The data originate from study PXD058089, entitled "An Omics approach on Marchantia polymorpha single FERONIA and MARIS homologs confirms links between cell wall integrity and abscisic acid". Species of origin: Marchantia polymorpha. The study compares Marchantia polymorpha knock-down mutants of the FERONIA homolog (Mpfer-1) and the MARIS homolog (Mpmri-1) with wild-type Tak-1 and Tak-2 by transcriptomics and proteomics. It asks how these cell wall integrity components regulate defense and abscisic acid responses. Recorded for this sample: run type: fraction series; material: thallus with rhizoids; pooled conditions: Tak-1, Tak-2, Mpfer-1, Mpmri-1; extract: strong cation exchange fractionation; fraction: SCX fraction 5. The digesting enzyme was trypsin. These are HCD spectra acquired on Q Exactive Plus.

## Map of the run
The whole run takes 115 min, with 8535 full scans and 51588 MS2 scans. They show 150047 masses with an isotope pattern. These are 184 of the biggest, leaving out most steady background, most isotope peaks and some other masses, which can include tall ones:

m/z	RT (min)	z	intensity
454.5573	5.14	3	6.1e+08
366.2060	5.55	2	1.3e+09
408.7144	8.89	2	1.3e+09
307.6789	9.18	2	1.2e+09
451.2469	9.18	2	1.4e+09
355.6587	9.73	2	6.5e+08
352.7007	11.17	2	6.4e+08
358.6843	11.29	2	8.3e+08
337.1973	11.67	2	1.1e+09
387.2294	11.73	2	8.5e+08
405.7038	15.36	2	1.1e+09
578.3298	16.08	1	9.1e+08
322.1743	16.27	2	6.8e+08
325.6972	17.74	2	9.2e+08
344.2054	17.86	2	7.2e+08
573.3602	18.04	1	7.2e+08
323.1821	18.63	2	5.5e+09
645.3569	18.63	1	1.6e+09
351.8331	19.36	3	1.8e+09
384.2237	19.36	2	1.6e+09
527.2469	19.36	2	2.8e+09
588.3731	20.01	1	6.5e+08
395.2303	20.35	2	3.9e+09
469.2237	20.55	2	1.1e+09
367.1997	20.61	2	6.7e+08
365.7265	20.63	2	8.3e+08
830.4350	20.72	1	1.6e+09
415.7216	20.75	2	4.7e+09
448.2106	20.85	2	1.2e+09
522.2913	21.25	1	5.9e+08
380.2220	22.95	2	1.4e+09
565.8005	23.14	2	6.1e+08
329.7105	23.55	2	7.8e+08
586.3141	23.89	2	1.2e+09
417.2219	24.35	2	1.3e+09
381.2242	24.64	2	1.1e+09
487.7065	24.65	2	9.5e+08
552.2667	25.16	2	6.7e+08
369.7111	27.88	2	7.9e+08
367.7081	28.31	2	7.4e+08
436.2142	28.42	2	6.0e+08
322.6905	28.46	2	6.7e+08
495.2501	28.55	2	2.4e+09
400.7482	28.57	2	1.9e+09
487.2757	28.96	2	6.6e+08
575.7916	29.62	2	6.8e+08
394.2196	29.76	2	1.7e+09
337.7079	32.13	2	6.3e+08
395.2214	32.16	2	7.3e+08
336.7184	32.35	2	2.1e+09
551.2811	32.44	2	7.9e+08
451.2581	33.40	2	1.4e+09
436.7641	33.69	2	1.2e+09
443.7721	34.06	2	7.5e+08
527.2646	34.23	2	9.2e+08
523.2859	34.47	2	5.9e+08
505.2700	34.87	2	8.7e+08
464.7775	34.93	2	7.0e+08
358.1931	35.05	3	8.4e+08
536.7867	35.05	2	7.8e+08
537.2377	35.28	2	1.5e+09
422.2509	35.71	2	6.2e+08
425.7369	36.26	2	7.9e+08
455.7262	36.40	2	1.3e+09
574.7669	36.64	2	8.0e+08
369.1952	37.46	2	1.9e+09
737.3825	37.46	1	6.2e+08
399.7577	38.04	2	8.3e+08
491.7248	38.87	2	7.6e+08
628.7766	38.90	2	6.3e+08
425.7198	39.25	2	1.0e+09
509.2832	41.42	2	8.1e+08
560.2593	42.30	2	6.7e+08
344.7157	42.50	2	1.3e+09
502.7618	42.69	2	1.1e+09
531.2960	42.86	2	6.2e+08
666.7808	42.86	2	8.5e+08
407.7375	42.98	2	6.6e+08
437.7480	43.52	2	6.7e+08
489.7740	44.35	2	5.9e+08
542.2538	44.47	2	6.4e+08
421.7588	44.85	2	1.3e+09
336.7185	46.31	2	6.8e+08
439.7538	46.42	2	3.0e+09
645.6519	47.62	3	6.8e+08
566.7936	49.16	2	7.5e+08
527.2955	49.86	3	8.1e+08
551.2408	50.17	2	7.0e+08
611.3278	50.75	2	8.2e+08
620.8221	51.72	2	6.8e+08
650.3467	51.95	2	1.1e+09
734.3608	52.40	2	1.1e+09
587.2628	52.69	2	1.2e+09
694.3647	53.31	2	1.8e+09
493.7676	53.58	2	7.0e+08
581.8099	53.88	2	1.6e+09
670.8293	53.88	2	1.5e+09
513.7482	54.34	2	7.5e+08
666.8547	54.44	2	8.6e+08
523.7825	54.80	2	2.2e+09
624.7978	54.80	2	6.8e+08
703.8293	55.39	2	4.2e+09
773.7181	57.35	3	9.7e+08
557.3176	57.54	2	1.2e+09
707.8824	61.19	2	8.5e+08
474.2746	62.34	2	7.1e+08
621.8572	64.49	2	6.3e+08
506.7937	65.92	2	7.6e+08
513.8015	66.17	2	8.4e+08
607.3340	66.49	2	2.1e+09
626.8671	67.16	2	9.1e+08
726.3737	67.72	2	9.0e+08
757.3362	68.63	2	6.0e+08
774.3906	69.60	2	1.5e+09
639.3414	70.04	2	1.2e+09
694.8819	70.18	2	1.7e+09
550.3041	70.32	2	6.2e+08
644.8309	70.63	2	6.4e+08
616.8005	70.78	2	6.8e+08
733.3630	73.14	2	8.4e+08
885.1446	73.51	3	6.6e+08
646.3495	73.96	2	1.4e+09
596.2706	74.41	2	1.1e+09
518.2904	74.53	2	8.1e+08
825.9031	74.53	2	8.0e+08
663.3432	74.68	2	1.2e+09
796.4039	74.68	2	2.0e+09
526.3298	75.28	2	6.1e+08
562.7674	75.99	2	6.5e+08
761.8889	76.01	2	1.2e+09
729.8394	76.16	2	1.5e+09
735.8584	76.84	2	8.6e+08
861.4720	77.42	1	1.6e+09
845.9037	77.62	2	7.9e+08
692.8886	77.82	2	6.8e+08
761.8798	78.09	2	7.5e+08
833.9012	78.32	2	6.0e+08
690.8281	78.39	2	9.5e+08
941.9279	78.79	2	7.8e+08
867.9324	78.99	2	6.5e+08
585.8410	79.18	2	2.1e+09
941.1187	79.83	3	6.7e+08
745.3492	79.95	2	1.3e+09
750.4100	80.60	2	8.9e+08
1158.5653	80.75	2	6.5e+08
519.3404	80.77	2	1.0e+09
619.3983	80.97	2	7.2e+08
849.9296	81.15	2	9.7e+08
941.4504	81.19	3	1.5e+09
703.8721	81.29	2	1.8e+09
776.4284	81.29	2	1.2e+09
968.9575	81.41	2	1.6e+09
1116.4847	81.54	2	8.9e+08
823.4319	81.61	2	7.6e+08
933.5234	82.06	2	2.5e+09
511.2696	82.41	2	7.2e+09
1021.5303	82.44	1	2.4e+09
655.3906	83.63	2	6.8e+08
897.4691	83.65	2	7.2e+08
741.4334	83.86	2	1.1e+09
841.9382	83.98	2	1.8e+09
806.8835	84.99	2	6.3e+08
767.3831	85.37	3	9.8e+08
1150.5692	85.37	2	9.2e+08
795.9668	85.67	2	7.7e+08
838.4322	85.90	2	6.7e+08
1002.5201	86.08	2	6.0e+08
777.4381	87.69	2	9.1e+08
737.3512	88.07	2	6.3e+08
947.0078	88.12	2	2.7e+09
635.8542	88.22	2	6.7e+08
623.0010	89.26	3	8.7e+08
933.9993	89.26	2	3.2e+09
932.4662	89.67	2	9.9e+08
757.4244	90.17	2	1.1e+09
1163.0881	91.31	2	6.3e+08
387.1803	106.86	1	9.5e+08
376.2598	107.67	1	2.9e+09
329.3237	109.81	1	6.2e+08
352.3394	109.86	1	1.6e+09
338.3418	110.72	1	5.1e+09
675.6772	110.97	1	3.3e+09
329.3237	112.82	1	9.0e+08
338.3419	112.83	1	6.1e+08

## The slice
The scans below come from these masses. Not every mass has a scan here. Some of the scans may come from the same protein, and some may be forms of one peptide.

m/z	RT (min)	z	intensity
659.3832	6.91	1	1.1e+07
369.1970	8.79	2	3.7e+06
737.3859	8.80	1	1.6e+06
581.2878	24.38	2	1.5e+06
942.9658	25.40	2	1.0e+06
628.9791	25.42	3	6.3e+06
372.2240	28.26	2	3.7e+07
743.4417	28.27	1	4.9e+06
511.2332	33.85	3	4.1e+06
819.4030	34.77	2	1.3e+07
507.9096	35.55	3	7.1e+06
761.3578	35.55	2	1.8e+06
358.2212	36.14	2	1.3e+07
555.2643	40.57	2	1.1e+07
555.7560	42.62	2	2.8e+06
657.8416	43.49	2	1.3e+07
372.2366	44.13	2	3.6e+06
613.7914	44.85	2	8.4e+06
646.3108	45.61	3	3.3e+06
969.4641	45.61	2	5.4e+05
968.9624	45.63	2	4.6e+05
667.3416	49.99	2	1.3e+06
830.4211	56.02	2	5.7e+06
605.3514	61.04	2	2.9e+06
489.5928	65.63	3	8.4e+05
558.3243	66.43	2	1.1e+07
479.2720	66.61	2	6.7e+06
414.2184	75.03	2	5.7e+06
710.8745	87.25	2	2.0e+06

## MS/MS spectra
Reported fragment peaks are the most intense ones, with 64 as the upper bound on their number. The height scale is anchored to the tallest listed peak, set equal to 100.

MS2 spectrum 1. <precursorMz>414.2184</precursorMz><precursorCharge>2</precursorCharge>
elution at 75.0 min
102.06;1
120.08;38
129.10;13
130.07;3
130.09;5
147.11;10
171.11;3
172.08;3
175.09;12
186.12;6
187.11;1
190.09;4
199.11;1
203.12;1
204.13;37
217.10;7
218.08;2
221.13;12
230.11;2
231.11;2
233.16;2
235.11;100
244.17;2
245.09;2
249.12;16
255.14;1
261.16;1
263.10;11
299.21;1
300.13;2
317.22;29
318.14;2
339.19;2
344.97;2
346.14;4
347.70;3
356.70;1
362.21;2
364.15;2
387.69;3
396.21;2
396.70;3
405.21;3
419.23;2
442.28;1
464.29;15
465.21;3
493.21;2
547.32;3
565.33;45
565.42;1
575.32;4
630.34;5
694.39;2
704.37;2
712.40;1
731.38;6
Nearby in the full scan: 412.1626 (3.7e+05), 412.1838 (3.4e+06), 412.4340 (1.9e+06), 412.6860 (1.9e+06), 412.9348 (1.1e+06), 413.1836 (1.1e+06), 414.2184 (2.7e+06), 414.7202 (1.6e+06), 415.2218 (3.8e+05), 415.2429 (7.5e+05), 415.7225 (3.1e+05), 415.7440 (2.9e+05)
Matched peaks:
147.11  y1
204.13  y2
317.22  y3
464.29  y4
565.33  y5
712.40  y6
356.70  y6 2+
263.10  b2
364.15  b3
129.10  y1-H2O
130.09  y1-NH3
186.12  y2-H2O
187.11  y2-NH3
299.21  y3-H2O
547.32  y5-H2O
694.39  y6-H2O
347.70  y6-H2O 2+
245.09  b2-H2O
346.14  b3-H2O
493.21  b4-H2O
235.11  a2
405.21  p-H2O 2+
171.11  int(LG)
221.13  int(FT-CO)
231.11  int(FT-H2O)
233.16  int(FL-CO)
249.12  int(FT)
261.16  int(FL)
362.21  int(TFL)
419.23  int(TFLG)
120.08  immonium F
Peptide candidates: {"DFTFLGK": "99%"}

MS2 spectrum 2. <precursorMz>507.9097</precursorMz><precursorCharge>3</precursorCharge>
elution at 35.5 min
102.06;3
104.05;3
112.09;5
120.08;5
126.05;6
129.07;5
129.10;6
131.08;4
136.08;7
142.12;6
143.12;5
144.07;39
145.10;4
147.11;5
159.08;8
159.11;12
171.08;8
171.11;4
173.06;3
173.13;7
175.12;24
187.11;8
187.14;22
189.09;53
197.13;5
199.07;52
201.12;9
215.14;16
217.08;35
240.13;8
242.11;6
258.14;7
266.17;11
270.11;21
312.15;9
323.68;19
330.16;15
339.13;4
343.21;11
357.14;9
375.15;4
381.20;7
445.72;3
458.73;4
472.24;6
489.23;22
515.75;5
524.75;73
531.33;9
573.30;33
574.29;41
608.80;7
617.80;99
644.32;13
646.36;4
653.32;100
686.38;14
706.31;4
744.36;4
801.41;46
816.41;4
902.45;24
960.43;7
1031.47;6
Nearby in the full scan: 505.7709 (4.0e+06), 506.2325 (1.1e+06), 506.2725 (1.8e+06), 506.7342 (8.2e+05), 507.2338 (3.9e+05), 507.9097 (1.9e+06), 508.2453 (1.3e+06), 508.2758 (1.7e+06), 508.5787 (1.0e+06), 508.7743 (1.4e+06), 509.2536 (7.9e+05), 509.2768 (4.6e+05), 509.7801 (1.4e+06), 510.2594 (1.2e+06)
Matched peaks:
175.12  y1
531.33  y4
266.17  y4 2+
646.36  y5
323.68  y5 2+
381.20  y6 2+
445.72  y7 2+
489.23  y8 2+
524.75  y9 2+
574.29  y10 2+
617.80  y11 2+
653.32  y12 2+
217.08  b2
375.15  b4
744.36  y6-NH3
960.43  y8-NH3
1031.47  y9-NH3
515.75  y9-H2O 2+
608.80  y11-H2O 2+
644.32  y12-H2O 2+
199.07  b2-H2O
270.11  b3-H2O
357.14  b4-H2O
189.09  a2
131.08  int(AS-CO)
143.12  int(VA-CO)
159.08  int(AS)
159.11  int(SV-CO)
171.11  int(VA)
173.13  int(LS-CO)
187.11  int(SV)
201.12  int(LS)
240.13  int(ASV-H2O)
258.14  int(ASV)
102.06  immonium E
112.09  immonium R-NH3
Peptide candidates: {"DTASVASEDDLSRR": "99%"}

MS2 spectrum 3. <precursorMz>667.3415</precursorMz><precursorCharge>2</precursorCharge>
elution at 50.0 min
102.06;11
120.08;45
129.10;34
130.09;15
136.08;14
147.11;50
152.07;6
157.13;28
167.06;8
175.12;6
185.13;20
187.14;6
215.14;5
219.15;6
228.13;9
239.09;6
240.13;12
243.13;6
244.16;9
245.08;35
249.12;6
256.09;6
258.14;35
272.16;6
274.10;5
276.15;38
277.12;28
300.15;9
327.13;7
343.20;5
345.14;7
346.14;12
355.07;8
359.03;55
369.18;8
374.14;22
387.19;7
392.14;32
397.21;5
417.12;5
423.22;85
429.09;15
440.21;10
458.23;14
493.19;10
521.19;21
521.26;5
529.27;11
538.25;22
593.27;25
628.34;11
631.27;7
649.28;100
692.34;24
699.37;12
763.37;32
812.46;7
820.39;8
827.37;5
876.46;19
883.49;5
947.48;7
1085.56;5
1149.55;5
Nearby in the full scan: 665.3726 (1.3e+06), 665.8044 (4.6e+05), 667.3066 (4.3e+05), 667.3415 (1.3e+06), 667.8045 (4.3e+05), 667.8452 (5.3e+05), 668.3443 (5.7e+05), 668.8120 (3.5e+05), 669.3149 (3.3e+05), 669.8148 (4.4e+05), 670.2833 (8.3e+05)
Matched peaks:
147.11  y1
593.27  y5
692.34  y6
763.37  y7
876.46  y8
1149.55  y11
185.13  b2
300.15  b3
387.19  b4
458.23  b5
129.10  y1-H2O
130.09  y1-NH3
258.14  y2-NH3
628.34  y6-CH4SO
699.37  y7-CH4SO
812.46  y8-CH4SO
1085.56  y11-CH4SO
369.18  b4-H2O
440.21  b5-H2O
157.13  a2
272.16  a3
228.13  int(AVG)
256.09  int(DSA-H2O)
274.10  int(DSA)
343.20  int(SALA)
Peptide candidates: {"ALDSALAVGNM(ox)QK": "99%"}

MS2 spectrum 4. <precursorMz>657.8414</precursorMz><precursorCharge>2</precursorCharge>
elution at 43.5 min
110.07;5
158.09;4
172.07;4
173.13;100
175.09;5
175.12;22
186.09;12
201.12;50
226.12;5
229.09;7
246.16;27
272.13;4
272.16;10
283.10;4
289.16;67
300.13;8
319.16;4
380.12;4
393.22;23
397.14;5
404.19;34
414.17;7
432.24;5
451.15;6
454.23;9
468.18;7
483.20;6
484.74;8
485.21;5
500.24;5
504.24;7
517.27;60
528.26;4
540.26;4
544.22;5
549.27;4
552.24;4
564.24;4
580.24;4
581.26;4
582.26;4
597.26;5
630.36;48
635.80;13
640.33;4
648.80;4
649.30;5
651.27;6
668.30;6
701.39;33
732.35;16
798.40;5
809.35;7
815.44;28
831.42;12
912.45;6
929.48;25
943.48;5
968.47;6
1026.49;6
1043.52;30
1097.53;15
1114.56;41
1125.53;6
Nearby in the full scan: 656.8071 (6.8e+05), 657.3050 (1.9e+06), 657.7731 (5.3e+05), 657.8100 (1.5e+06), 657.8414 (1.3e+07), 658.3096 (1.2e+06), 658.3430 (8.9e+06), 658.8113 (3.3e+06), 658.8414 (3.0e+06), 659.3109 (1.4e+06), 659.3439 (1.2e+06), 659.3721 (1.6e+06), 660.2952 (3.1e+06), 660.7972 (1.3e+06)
Matched peaks:
175.12  y1
289.16  y2
404.19  y3
517.27  y4
630.36  y5
701.39  y6
815.44  y7
929.48  y8
1043.52  y9
1114.56  y10
201.12  b2
272.16  b3
500.24  b5
798.40  b8
158.09  y1-NH3
272.13  y2-NH3
912.45  y8-NH3
1026.49  y9-NH3
1097.53  y10-NH3
549.27  y10-NH3 2+
597.26  b6-NH3
668.30  b7-NH3
173.13  a2
186.09  int(AN)
229.09  int(NN)
300.13  int(ANN)
414.17  int(ANNN)
Peptide candidates: {"SIANNNAIIDNR": "99%"}

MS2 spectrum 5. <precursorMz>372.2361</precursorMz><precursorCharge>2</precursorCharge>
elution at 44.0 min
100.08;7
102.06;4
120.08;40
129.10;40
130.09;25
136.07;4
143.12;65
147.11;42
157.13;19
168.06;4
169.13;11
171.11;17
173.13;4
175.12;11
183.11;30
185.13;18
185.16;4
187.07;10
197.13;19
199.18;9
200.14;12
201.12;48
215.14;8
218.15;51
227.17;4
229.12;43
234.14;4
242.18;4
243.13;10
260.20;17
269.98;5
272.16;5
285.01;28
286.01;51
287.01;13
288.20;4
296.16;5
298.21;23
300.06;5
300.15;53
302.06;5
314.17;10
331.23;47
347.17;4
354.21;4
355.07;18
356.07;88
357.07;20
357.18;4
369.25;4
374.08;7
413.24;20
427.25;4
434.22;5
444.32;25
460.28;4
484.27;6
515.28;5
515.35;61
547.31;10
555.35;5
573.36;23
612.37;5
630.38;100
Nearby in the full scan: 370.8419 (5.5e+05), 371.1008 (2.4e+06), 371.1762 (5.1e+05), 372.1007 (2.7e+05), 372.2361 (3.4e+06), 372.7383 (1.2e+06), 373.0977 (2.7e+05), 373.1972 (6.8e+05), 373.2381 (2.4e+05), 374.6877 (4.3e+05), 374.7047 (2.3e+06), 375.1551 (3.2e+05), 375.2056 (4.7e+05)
Matched peaks:
147.11  y1
218.15  y2
331.23  y3
444.32  y4
515.35  y5
630.38  y6
229.12  b2
300.15  b3
413.24  b4
129.10  y1-H2O
130.09  y1-NH3
200.14  y2-H2O
612.37  y6-H2O
201.12  a2
272.16  a3
157.13  int(AL-CO)
185.13  int(AL)
187.07  int(DA)
199.18  int(LL-CO)
227.17  int(LL)
298.21  int(ALL)
369.25  int(ALLA)
Peptide candidates: {"LDALLAK": "90%"}

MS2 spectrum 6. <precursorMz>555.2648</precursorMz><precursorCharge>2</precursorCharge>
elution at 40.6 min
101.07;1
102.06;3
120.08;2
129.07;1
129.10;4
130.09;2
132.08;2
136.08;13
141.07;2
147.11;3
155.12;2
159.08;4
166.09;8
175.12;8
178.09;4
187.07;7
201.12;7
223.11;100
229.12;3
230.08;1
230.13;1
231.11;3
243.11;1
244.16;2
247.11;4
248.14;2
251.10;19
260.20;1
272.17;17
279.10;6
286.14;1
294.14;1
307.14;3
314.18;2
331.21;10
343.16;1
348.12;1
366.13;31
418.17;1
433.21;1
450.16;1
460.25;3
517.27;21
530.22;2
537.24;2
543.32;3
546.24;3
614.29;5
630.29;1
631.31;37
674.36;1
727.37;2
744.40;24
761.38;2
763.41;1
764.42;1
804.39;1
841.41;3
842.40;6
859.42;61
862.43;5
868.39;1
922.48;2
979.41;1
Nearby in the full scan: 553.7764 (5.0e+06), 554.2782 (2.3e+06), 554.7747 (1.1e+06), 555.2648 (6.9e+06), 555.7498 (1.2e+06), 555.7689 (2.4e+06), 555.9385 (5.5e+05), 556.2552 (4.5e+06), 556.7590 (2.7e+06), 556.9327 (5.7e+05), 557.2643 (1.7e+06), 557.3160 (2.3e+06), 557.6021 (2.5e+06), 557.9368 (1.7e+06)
Matched peaks:
175.12  y1
331.21  y3
460.25  y4
517.27  y5
631.31  y6
744.40  y7
859.42  y8
251.10  b2
366.13  b3
314.18  y3-NH3
614.29  y6-NH3
727.37  y7-NH3
841.41  y8-H2O
842.40  y8-NH3
348.12  b3-H2O
223.11  a2
159.08  int(GE-CO)
187.07  int(GE)
201.12  int(DL-CO)
229.12  int(DL)
279.10  int(YD)
286.14  int(EGV)
343.16  int(DLN)
102.06  immonium E
136.08  immonium Y
Peptide candidates: {"SYDLNGEGVR": "99%"}

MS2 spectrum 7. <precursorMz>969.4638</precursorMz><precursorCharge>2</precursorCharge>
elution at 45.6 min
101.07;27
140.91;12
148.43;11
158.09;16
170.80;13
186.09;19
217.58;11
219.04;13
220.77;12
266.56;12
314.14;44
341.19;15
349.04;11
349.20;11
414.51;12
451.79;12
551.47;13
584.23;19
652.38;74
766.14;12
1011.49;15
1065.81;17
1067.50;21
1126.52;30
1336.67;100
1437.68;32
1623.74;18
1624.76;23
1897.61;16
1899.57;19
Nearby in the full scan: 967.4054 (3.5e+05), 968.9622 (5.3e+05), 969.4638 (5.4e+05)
Matched peaks:
341.19  y3
652.38  y6
1011.49  y9
1126.52  y10
1336.67  y12
1437.68  y13
1623.74  y15
186.09  b2
314.14  b3
584.23  b6-NH3
158.09  a2
101.07  immonium Q
Peptide candidates: {"NAQGETPIDC(cam)AQPTLGHK picked at isotope +1": "90%"}

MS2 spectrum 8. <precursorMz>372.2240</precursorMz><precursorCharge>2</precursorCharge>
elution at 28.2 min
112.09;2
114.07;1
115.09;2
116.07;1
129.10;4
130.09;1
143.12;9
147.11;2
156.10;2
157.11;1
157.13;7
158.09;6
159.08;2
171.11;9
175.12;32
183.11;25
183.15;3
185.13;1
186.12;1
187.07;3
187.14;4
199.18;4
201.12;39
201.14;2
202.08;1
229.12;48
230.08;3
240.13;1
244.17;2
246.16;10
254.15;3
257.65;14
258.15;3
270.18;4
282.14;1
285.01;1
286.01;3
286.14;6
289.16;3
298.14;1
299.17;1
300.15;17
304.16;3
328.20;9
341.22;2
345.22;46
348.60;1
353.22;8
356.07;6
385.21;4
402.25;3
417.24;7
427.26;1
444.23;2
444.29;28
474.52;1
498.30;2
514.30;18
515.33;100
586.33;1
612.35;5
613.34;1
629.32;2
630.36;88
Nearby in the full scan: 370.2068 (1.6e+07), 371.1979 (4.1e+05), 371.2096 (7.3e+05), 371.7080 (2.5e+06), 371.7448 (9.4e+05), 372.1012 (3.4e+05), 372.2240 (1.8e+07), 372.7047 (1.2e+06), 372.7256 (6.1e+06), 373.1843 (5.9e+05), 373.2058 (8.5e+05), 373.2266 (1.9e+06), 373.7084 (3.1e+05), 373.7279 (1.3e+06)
Matched peaks:
175.12  y1
246.16  y2
345.22  y3
444.29  y4
515.33  y5
630.36  y6
229.12  b2
300.15  b3
157.11  y1-H2O
158.09  y1-NH3
328.20  y3-NH3
427.26  y4-NH3
498.30  y5-NH3
612.35  y6-H2O
282.14  b3-H2O
201.12  a2
143.12  int(AV-CO)
159.08  int(DA-CO)
171.11  int(AV)
187.07  int(DA)
270.18  int(AVV)
286.14  int(DAV)
341.22  int(AVVA)
385.21  int(DAVV)
112.09  immonium R-NH3
Peptide candidates: {"LDAVVAR": "99%"}

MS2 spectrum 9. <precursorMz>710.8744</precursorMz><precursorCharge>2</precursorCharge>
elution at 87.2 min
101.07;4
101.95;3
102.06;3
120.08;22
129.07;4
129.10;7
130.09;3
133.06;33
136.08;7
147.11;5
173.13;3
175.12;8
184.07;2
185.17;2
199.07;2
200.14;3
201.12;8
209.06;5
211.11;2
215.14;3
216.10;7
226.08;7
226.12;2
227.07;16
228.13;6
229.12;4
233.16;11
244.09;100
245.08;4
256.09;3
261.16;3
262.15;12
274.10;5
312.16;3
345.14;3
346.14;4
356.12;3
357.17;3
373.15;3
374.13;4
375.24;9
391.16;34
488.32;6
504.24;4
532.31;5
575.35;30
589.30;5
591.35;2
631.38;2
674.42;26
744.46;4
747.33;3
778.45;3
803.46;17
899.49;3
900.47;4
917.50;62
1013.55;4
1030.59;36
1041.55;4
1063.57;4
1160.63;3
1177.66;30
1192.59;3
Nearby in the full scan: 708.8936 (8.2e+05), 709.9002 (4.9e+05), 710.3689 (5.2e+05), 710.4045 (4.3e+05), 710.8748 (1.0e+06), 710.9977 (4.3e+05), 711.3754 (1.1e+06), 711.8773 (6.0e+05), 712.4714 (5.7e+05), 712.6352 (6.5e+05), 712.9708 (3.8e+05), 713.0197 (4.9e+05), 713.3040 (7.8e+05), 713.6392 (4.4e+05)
Matched peaks:
175.12  y1
262.15  y2
375.24  y3
488.32  y4
575.35  y5
674.42  y6
803.46  y7
917.50  y8
1030.59  y9
1177.66  y10
244.09  b2
391.16  b3
504.24  b4
747.33  b6
899.49  y8-H2O
900.47  y8-NH3
1013.55  y9-NH3
1160.63  y10-NH3
226.08  b2-H2O
227.07  b2-NH3
373.15  b3-H2O
374.13  b3-NH3
216.10  a2
173.13  int(SL-CO)
200.14  int(LN-CO)
201.12  int(SL)
211.11  int(EV-H2O)
228.13  int(LN)
229.12  int(EV)
233.16  int(FL-CO)
261.16  int(FL)
357.17  int(LNE)
101.07  immonium Q
102.06  immonium E
120.08  immonium F
Peptide candidates: {"DQFLNEVSLLSR": "99%"}

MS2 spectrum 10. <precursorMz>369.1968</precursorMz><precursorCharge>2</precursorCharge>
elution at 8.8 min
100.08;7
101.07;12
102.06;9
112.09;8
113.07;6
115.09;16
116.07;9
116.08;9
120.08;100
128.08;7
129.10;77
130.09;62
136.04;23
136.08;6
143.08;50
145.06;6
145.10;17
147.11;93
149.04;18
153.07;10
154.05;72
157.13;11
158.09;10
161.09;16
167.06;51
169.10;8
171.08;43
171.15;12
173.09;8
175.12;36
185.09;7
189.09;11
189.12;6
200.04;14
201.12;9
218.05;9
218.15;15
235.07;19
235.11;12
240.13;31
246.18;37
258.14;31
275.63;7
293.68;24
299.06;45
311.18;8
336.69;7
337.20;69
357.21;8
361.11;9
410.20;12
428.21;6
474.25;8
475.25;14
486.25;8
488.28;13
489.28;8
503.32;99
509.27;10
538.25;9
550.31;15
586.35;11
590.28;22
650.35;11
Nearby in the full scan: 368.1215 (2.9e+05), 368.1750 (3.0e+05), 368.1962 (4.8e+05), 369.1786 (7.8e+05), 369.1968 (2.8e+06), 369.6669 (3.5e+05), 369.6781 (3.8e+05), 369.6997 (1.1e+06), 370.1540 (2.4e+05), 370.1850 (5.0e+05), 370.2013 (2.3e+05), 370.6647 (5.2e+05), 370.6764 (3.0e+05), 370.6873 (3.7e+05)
Matched peaks:
147.11  y1
246.18  y2
503.32  y5
650.35  y6
235.07  b2
129.10  y1-H2O
130.09  y1-NH3
586.35  y6-CH4SO
171.08  b2-CH4SO
361.11  b4-H2O
428.21  b5-CH4SO
337.20  p-CH4SO 2+
240.13  int(GSI-H2O)
258.14  int(GSI)
357.21  int(GSIV)
Peptide candidates: {"SM(ox)GSIVK": "99%"}

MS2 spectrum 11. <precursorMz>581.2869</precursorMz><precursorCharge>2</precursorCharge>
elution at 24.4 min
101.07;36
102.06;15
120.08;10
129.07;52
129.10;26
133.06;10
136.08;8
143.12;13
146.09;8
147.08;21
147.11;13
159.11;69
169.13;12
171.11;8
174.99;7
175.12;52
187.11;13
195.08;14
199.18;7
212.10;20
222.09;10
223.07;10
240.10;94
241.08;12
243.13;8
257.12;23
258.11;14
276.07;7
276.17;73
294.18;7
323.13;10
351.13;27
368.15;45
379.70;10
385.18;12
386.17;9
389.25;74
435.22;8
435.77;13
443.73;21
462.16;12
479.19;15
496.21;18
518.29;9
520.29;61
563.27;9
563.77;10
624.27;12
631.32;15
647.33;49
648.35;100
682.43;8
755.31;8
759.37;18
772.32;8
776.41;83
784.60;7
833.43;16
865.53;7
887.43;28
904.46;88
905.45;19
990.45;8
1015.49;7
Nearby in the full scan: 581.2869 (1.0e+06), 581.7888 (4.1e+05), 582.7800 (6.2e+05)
Matched peaks:
175.12  y1
276.17  y2
389.25  y3
520.29  y4
648.35  y5
776.41  y6
904.46  y7
258.11  b2
386.17  b3
631.32  y5-NH3
379.70  y6-H2O 2+
887.43  y7-NH3
443.73  y7-H2O 2+
240.10  b2-H2O
241.08  b2-NH3
368.15  b3-H2O
496.21  b4-H2O
624.27  b5-H2O
755.31  b6-H2O
102.06  a1
257.12  int(QQ)
385.18  int(QQQ)
101.07  immonium Q
Peptide candidates: {"EQQQQMLTR": "99%"}

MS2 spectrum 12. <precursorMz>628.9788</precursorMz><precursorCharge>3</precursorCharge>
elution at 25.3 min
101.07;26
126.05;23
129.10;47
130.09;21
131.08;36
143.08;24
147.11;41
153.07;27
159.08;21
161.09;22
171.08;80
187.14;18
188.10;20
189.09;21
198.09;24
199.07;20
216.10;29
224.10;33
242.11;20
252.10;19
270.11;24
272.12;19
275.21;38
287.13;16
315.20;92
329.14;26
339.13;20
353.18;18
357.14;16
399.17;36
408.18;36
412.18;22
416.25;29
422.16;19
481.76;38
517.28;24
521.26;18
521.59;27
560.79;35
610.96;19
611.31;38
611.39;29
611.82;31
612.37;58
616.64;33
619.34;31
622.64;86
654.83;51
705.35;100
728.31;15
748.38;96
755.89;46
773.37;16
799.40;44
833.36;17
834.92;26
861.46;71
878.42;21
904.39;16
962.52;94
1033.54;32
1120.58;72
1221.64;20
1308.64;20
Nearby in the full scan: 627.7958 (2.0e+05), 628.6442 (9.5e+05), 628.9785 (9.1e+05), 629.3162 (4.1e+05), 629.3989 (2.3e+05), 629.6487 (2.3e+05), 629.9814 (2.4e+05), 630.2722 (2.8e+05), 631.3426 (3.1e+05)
Matched peaks:
147.11  y1
275.21  y2
619.34  y5
748.38  y6
861.46  y7
962.52  y8
481.76  y8 2+
1033.54  y9
517.28  y9 2+
1120.58  y10
560.79  y10 2+
1221.64  y11
611.31  y11 2+
1308.64  y12
654.83  y12 2+
705.35  y13 2+
755.89  y14 2+
799.40  y15 2+
834.92  y16 2+
878.42  y17 2+
216.10  b2
287.13  b3
129.10  y1-H2O
130.09  y1-NH3
198.09  b2-H2O
199.07  b2-NH3
270.11  b3-NH3
357.14  b4-NH3
833.36  b9-H2O
904.39  b10-H2O
101.07  a1
188.10  a2
622.64  p-H2O 3+
131.08  int(SA-CO)
159.08  int(SA)
161.09  int(ST-CO)
171.08  int(ST-H2O)
189.09  int(ST)
Peptide candidates: {"QSASTTSTSATIENTEKK picked at isotope +1": "99%"}

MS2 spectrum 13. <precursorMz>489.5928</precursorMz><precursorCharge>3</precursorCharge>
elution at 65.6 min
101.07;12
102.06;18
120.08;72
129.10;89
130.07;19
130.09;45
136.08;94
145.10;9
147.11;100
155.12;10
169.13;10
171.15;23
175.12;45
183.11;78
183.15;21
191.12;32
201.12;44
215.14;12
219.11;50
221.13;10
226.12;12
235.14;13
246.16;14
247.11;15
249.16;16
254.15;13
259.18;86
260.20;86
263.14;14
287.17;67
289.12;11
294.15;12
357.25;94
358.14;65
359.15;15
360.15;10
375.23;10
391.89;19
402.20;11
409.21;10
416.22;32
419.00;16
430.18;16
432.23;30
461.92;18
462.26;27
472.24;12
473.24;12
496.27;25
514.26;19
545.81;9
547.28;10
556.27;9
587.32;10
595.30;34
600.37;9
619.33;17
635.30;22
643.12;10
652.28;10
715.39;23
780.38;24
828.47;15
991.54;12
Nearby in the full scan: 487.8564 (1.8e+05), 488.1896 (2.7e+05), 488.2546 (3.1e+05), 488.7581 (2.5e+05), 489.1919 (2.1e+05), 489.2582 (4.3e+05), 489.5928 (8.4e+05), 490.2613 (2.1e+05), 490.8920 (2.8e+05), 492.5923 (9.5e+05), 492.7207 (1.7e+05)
Matched peaks:
147.11  y1
260.20  y2
357.25  y3
600.37  y5
715.39  y6
828.47  y7
991.54  y8
496.27  y8 2+
545.81  y9 2+
619.33  y10 2+
129.10  y1-H2O
130.09  y1-NH3
587.32  y10-CH4SO 2+
358.14  b3-H2O
102.06  a1
201.12  a2
359.15  int(DKD)
472.24  int(LDKD)
136.08  immonium Y
Peptide candidates: {"EVM(ox)VYLDKDPLK picked at isotope +1": "99%"}

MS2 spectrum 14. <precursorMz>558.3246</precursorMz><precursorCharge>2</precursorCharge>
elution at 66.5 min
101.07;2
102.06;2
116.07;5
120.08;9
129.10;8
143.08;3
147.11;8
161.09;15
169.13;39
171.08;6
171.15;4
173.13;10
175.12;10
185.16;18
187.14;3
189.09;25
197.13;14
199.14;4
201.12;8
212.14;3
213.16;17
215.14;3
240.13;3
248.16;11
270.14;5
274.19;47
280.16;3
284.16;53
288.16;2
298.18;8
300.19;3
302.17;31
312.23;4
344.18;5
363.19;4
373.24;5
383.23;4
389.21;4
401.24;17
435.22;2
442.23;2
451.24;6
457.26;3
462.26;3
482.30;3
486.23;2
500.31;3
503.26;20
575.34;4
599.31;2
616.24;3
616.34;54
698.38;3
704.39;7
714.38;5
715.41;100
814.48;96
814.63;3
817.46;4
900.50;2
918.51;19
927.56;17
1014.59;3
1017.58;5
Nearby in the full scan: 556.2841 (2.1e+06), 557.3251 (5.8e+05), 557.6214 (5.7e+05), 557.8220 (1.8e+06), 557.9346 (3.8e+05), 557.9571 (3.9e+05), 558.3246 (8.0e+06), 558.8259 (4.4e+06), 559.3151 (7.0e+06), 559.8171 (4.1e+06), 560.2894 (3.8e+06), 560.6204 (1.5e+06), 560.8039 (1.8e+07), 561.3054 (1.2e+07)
Matched peaks:
175.12  y1
274.19  y2
389.21  y3
503.26  y4
616.34  y5
715.41  y6
814.48  y7
927.56  y8
1014.59  y9
189.09  b2
302.17  b3
401.24  b4
500.31  b5
486.23  y4-NH3
599.31  y5-NH3
698.38  y6-NH3
171.08  b2-H2O
284.16  b3-H2O
383.23  b4-H2O
482.30  b5-H2O
161.09  a2
373.24  a4
171.15  int(VV-CO)
173.13  int(SI-CO)
185.16  int(IV-CO)
199.14  int(VV)
201.12  int(SI)
213.16  int(IV)
300.19  int(SIV)
312.23  int(IVV)
442.23  int(VLND)
Peptide candidates: {"TSIVVLNDVR": "99%"}

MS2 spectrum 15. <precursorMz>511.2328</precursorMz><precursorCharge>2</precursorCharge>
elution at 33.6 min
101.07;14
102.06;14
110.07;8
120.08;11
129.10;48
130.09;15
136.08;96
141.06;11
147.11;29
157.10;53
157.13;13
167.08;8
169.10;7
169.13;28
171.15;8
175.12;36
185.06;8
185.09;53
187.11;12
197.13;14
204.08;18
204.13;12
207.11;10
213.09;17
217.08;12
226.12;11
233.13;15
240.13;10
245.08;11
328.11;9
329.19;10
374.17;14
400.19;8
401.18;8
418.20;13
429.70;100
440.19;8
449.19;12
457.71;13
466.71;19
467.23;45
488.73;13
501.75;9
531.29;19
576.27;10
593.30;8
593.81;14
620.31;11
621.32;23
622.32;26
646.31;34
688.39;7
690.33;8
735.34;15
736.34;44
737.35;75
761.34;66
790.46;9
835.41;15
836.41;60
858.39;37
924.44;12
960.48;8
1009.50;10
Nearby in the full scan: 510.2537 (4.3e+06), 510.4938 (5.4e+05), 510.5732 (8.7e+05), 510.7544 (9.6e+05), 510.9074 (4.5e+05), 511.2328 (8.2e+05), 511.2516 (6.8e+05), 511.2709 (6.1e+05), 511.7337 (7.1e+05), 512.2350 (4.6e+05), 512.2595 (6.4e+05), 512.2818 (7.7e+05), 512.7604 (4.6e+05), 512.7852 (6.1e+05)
Matched peaks:
175.12  y1
418.20  y3
531.29  y4
646.31  y5
761.34  y6
858.39  y7
429.70  y7 2+
400.19  y3-H2O
401.18  y3-NH3
233.13  a2
328.11  int(PDD)
101.07  immonium Q
136.08  immonium Y
Peptide candidates: {"YPDDLQDR": "98%"}

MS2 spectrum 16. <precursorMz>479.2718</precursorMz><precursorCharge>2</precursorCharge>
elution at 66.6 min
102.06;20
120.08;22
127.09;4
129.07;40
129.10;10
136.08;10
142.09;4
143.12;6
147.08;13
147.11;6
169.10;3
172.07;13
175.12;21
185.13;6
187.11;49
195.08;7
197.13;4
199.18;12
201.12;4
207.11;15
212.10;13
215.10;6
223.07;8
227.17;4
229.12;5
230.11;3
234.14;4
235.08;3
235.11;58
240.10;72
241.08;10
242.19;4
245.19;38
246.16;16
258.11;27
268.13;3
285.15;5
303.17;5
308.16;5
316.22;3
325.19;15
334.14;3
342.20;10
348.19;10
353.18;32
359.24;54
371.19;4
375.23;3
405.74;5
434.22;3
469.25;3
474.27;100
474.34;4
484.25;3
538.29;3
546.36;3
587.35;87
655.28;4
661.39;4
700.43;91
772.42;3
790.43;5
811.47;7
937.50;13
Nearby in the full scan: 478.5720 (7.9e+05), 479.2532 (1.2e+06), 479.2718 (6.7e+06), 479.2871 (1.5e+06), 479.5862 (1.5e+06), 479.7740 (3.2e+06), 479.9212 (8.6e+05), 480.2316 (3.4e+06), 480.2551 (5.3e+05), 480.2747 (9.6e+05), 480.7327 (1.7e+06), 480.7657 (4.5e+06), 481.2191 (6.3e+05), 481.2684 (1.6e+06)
Matched peaks:
175.12  y1
246.16  y2
359.24  y3
474.27  y4
587.35  y5
700.43  y6
258.11  b2
371.19  b3
811.47  y7-NH3
405.74  y7-H2O 2+
240.10  b2-H2O
241.08  b2-NH3
353.18  b3-H2O
102.06  a1
230.11  a2
185.13  int(LA)
199.18  int(LL-CO)
201.12  int(LD-CO)
227.17  int(LL)
229.12  int(LD)
342.20  int(LLD)
Peptide candidates: {"EQLLDLAR": "99%"}

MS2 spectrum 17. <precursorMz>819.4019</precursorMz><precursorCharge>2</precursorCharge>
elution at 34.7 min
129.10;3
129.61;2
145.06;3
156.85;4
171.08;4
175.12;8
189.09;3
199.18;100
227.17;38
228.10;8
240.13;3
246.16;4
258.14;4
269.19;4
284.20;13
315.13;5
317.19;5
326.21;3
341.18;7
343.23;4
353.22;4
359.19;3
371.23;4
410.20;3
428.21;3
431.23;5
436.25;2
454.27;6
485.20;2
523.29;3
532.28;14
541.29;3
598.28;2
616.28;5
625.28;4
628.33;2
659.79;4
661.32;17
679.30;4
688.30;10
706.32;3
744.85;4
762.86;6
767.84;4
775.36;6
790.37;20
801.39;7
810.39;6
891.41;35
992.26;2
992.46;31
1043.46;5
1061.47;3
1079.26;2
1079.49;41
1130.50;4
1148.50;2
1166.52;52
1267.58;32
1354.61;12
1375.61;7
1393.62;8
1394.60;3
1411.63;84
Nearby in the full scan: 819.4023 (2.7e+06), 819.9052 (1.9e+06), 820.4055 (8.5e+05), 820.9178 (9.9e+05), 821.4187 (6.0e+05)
Matched peaks: none
Peptide candidates: no confident match

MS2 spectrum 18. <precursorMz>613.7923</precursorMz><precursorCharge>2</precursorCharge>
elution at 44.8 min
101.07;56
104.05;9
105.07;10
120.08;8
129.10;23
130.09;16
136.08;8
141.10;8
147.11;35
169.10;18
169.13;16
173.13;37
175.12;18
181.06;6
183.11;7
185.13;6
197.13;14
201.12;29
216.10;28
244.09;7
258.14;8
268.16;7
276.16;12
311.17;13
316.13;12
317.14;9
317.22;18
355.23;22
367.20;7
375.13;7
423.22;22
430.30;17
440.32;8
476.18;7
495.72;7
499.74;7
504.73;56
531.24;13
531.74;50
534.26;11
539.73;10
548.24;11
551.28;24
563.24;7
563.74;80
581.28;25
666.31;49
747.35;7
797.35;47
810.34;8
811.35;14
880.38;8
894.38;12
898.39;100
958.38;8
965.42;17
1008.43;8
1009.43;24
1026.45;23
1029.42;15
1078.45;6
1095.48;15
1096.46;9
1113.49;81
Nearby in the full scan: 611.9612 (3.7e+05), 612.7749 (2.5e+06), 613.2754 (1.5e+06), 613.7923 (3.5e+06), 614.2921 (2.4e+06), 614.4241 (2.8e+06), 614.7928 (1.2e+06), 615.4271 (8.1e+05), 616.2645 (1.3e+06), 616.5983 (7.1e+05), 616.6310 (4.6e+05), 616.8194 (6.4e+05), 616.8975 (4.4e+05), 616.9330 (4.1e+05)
Matched peaks:
147.11  y1
276.16  y2
423.22  y3
551.28  y4
666.31  y5
797.35  y6
898.39  y7
1026.45  y8
1113.49  y9
201.12  b2
129.10  y1-H2O
130.09  y1-NH3
258.14  y2-H2O
534.26  y4-NH3
880.38  y7-H2O
1009.43  y8-NH3
504.73  y8-H2O 2+
1095.48  y9-H2O
1096.46  y9-NH3
548.24  y9-H2O 2+
183.11  b2-H2O
311.17  b3-H2O
173.13  a2
216.10  int(SQ)
244.09  int(DQ)
317.14  int(SQT)
375.13  int(MDQ)
476.18  int(QTMD)
101.07  immonium Q
104.05  immonium M
120.08  immonium F
Peptide candidates: {"ISQTMDQFEK": "99%"}

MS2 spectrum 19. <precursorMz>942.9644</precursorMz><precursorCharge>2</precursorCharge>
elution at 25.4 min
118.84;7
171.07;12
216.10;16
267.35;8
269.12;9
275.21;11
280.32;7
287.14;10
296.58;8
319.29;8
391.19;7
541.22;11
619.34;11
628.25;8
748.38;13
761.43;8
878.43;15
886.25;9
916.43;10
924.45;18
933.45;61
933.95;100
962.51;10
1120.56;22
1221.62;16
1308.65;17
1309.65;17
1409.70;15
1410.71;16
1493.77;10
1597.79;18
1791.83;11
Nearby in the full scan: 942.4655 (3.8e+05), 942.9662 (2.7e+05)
Matched peaks:
275.21  y2
619.34  y5
748.38  y6
962.51  y8
1221.62  y11
1308.65  y12
1409.70  y13
1597.79  y15
878.43  y17 2+
216.10  b2
287.14  b3
269.12  b3-H2O
933.45  p-H2O 2+
933.95  p-NH3 2+
1309.65  y12 iso1
1410.71  y13 iso1
Peptide candidates: {"QSASTTSTSATIENTEKK picked at isotope +1": "99%"}

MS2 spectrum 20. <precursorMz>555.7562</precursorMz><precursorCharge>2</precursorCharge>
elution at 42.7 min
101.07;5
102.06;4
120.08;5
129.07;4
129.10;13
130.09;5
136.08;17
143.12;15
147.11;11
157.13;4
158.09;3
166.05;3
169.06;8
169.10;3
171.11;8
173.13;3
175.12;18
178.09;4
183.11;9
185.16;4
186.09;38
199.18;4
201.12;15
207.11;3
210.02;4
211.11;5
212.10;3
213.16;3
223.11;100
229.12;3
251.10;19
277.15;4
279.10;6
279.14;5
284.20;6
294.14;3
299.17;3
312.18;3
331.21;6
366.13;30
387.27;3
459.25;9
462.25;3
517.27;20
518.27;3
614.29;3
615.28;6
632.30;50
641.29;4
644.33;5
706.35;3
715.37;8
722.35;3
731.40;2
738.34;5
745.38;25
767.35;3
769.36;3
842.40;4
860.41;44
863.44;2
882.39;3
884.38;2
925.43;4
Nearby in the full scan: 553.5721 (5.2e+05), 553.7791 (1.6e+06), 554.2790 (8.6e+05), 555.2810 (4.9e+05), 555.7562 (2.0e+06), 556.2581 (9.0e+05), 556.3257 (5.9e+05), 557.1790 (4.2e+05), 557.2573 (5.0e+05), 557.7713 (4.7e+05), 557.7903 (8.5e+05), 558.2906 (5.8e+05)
Relative to scan 6, the neutral mass is about 0.98 Da heavier. Shared peaks include that scan's b2, b3, y1, y3 and y5. Shifted by that mass: scan 6's y6 to 632.30, y7 to 745.38, y8 to 860.41.
Matched peaks:
175.12  y1
331.21  y3
517.27  y5
632.30  y6
745.38  y7
860.41  y8
251.10  b2
366.13  b3
158.09  y1-NH3
614.29  y6-H2O
842.40  y8-H2O
223.11  a2
201.12  int(DL-CO)
229.12  int(DL)
279.10  int(YD)
102.06  immonium E
136.08  immonium Y
Peptide candidates: {"SYDLN(deam)GEGVR": "99%"}

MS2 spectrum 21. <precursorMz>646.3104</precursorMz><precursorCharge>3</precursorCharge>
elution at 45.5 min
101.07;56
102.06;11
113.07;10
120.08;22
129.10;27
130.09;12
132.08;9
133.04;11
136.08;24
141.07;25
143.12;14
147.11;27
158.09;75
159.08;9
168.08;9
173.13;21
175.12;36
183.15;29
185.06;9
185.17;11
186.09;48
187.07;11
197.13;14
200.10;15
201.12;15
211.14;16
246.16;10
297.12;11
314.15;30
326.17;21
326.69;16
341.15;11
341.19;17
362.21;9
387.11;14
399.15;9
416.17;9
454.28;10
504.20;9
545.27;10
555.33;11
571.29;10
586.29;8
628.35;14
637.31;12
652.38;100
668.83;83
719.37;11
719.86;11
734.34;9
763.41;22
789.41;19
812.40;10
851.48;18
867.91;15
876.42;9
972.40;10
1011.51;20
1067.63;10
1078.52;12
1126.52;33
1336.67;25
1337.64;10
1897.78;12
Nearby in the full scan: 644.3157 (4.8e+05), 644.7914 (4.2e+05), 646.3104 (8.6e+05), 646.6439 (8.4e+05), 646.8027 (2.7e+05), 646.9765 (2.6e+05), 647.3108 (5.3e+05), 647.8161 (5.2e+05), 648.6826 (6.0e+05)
Matched peaks:
147.11  y1
341.19  y3
454.28  y4
555.33  y5
652.38  y6
326.69  y6 2+
851.48  y8
1011.51  y9
1126.52  y10
1336.67  y12
668.83  y12 2+
719.37  y13 2+
812.40  y15 2+
876.42  y16 2+
186.09  b2
314.15  b3
129.10  y1-H2O
130.09  y1-NH3
763.41  y7-NH3
867.91  y16-NH3 2+
168.08  b2-H2O
297.12  b3-NH3
158.09  a2
159.08  int(GE-CO)
183.15  int(PI-CO)
187.07  int(GE)
200.10  int(AQ)
211.14  int(PI)
326.17  int(PID)
416.17  int(QGET)
101.07  immonium Q
102.06  immonium E
133.04  immonium C(cam)
719.86  y13 2+ iso1
Peptide candidates: {"NAQGETPIDC(cam)AQPTLGHK": "99%"}

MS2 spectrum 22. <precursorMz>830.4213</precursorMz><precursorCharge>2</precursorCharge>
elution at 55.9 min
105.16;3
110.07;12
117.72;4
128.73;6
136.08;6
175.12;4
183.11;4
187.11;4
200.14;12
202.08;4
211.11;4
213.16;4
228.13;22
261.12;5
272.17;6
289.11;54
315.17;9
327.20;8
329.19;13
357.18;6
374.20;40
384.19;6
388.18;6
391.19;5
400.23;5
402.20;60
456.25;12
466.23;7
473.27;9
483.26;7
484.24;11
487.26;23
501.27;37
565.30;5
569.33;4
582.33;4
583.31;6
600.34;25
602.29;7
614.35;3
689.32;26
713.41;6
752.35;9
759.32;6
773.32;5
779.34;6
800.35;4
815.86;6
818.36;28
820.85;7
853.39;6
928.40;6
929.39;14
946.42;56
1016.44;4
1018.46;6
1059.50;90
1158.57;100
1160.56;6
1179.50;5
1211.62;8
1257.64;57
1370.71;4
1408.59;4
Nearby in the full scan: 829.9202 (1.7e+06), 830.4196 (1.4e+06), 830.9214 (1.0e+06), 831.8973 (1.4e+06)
Matched peaks:
175.12  y1
272.17  y2
329.19  y3
400.23  y4
487.26  y5
602.29  y6
689.32  y7
818.36  y8
946.42  y9
1059.50  y10
1158.57  y11
1257.64  y12
289.11  b3
402.20  b4
501.27  b5
600.34  b6
713.41  b7
800.35  y8-H2O
929.39  y9-NH3
384.19  b4-H2O
483.26  b5-H2O
484.24  b5-NH3
582.33  b6-H2O
583.31  b6-NH3
261.12  a3
374.20  a4
473.27  a5
200.14  int(NI-CO)
202.08  int(SN)
213.16  int(IV)
228.13  int(NI)
315.17  int(SNI)
327.20  int(NIV)
Peptide candidates: {"SSNIVVIQESDSAGPR picked at isotope +1": "99%"}

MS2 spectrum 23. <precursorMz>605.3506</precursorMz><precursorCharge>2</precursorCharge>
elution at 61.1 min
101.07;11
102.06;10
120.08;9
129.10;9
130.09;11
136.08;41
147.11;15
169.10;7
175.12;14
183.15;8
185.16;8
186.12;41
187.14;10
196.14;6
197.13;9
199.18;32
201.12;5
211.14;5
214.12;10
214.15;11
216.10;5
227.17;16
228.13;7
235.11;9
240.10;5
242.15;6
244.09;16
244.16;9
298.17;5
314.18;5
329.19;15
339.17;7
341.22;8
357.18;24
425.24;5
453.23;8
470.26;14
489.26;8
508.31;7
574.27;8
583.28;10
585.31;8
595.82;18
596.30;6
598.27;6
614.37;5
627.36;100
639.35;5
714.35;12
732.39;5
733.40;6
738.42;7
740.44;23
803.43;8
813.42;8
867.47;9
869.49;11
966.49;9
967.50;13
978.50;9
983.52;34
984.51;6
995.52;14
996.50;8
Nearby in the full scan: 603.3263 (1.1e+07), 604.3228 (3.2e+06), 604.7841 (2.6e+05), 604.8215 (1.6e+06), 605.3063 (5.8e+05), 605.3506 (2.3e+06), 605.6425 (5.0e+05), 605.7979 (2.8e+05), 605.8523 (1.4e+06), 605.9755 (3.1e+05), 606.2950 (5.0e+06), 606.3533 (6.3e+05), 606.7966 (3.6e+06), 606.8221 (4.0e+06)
Matched peaks:
175.12  y1
627.36  y5
314.18  y5 2+
740.44  y6
869.49  y7
983.52  y8
227.17  b2
341.22  b3
470.26  b4
966.49  y8-NH3
453.23  b4-NH3
199.18  a2
339.17  int(LNE-H2O)
357.18  int(LNE)
101.07  immonium Q
102.06  immonium E
Peptide candidates: {"LLNELPVQQR": "99%"}

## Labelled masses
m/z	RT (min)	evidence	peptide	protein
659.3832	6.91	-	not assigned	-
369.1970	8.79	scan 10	SM(ox)GSIVK	Uncharacterized protein (A0AAF6B120)
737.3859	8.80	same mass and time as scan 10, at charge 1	SM(ox)GSIVK	Uncharacterized protein (A0AAF6B120)
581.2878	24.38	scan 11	EQQQQMLTR	LOB domain-containing protein (A0A2R6WTX8)
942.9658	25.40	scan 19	QSASTTSTSATIENTEKK picked at isotope +1	FYVE-type domain-containing protein (A0AAF6BG81)
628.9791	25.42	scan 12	QSASTTSTSATIENTEKK picked at isotope +1	FYVE-type domain-containing protein (A0AAF6BG81)
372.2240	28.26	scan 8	LDAVVAR	Uncharacterized protein (A0AAF6B120)
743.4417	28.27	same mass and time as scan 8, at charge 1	LDAVVAR	Uncharacterized protein (A0AAF6B120)
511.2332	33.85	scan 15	YPDDLQDR	non-specific serine/threonine protein kinase (A0A176VTL0)
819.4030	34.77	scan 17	not assigned	-
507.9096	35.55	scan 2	DTASVASEDDLSRR	Uncharacterized protein (A0AAF6B120)
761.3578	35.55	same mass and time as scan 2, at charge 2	DTASVASEDDLSRR	Uncharacterized protein (A0AAF6B120)
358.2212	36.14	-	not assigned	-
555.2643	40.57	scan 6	SYDLNGEGVR	FYVE-type domain-containing protein (A0AAF6BG81)
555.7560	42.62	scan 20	SYDLN(deam)GEGVR	FYVE-type domain-containing protein (A0AAF6BG81)
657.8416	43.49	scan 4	SIANNNAIIDNR	non-specific serine/threonine protein kinase (A0A176VTL0)
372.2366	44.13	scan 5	LDALLAK	-
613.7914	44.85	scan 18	ISQTMDQFEK	Uncharacterized protein (A0AAF6B120)
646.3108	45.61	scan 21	NAQGETPIDC(cam)AQPTLGHK	FYVE-type domain-containing protein (A0AAF6BG81)
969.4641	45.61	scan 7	NAQGETPIDC(cam)AQPTLGHK picked at isotope +1	FYVE-type domain-containing protein (A0AAF6BG81)
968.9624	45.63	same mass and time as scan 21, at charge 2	NAQGETPIDC(cam)AQPTLGHK	FYVE-type domain-containing protein (A0AAF6BG81)
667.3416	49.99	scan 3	ALDSALAVGNM(ox)QK	Uncharacterized protein (A0AAF6B120)
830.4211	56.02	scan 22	SSNIVVIQESDSAGPR picked at isotope +1	AD domain-containing protein (A0AAF6AT99)
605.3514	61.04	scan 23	LLNELPVQQR	LOB domain-containing protein (A0A2R6WTX8)
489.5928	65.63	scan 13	EVM(ox)VYLDKDPLK picked at isotope +1	non-specific serine/threonine protein kinase (A0A176VTL0)
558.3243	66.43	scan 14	TSIVVLNDVR	AD domain-containing protein (A0AAF6AT99)
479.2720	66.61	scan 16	EQLLDLAR	LOB domain-containing protein (A0A2R6WTX8)
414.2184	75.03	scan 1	DFTFLGK	AD domain-containing protein (A0AAF6AT99)
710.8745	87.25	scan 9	DQFLNEVSLLSR	non-specific serine/threonine protein kinase (A0A176VTL0)

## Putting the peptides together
- Scans 1, 14 and 22: 3 peptides of AD domain-containing protein (Mp_1g22920, A0AAF6AT99). These scans cover residues 36-51, 64-70 and 131-140 of its 178 residues.
- Scans 2, 3, 8, 10 and 18: 5 peptides of Uncharacterized protein (Mp_3g15320, A0AAF6B120). These scans cover residues 77-83, 96-125 and 185-198 of its 206 residues.
- Scans 4, 9, 13 and 15: 4 peptides of non-specific serine/threonine protein kinase (AXG93_285s1220, A0A176VTL0). These scans cover residues 216-223, 236-247, 305-316 and 658-669 of its 980 residues.
- Scans 6, 7, 12, 19, 20 and 21: 3 peptides of FYVE-type domain-containing protein (Mp_5g08360, A0AAF6BG81). These scans cover residues 68-85, 193-202 and 260-277 of its 288 residues.
- Scans 11, 16 and 23: 3 peptides of LOB domain-containing protein (MARPO_0058s0090, A0A2R6WTX8). These scans cover residues 52-61 and 145-161 of its 222 residues.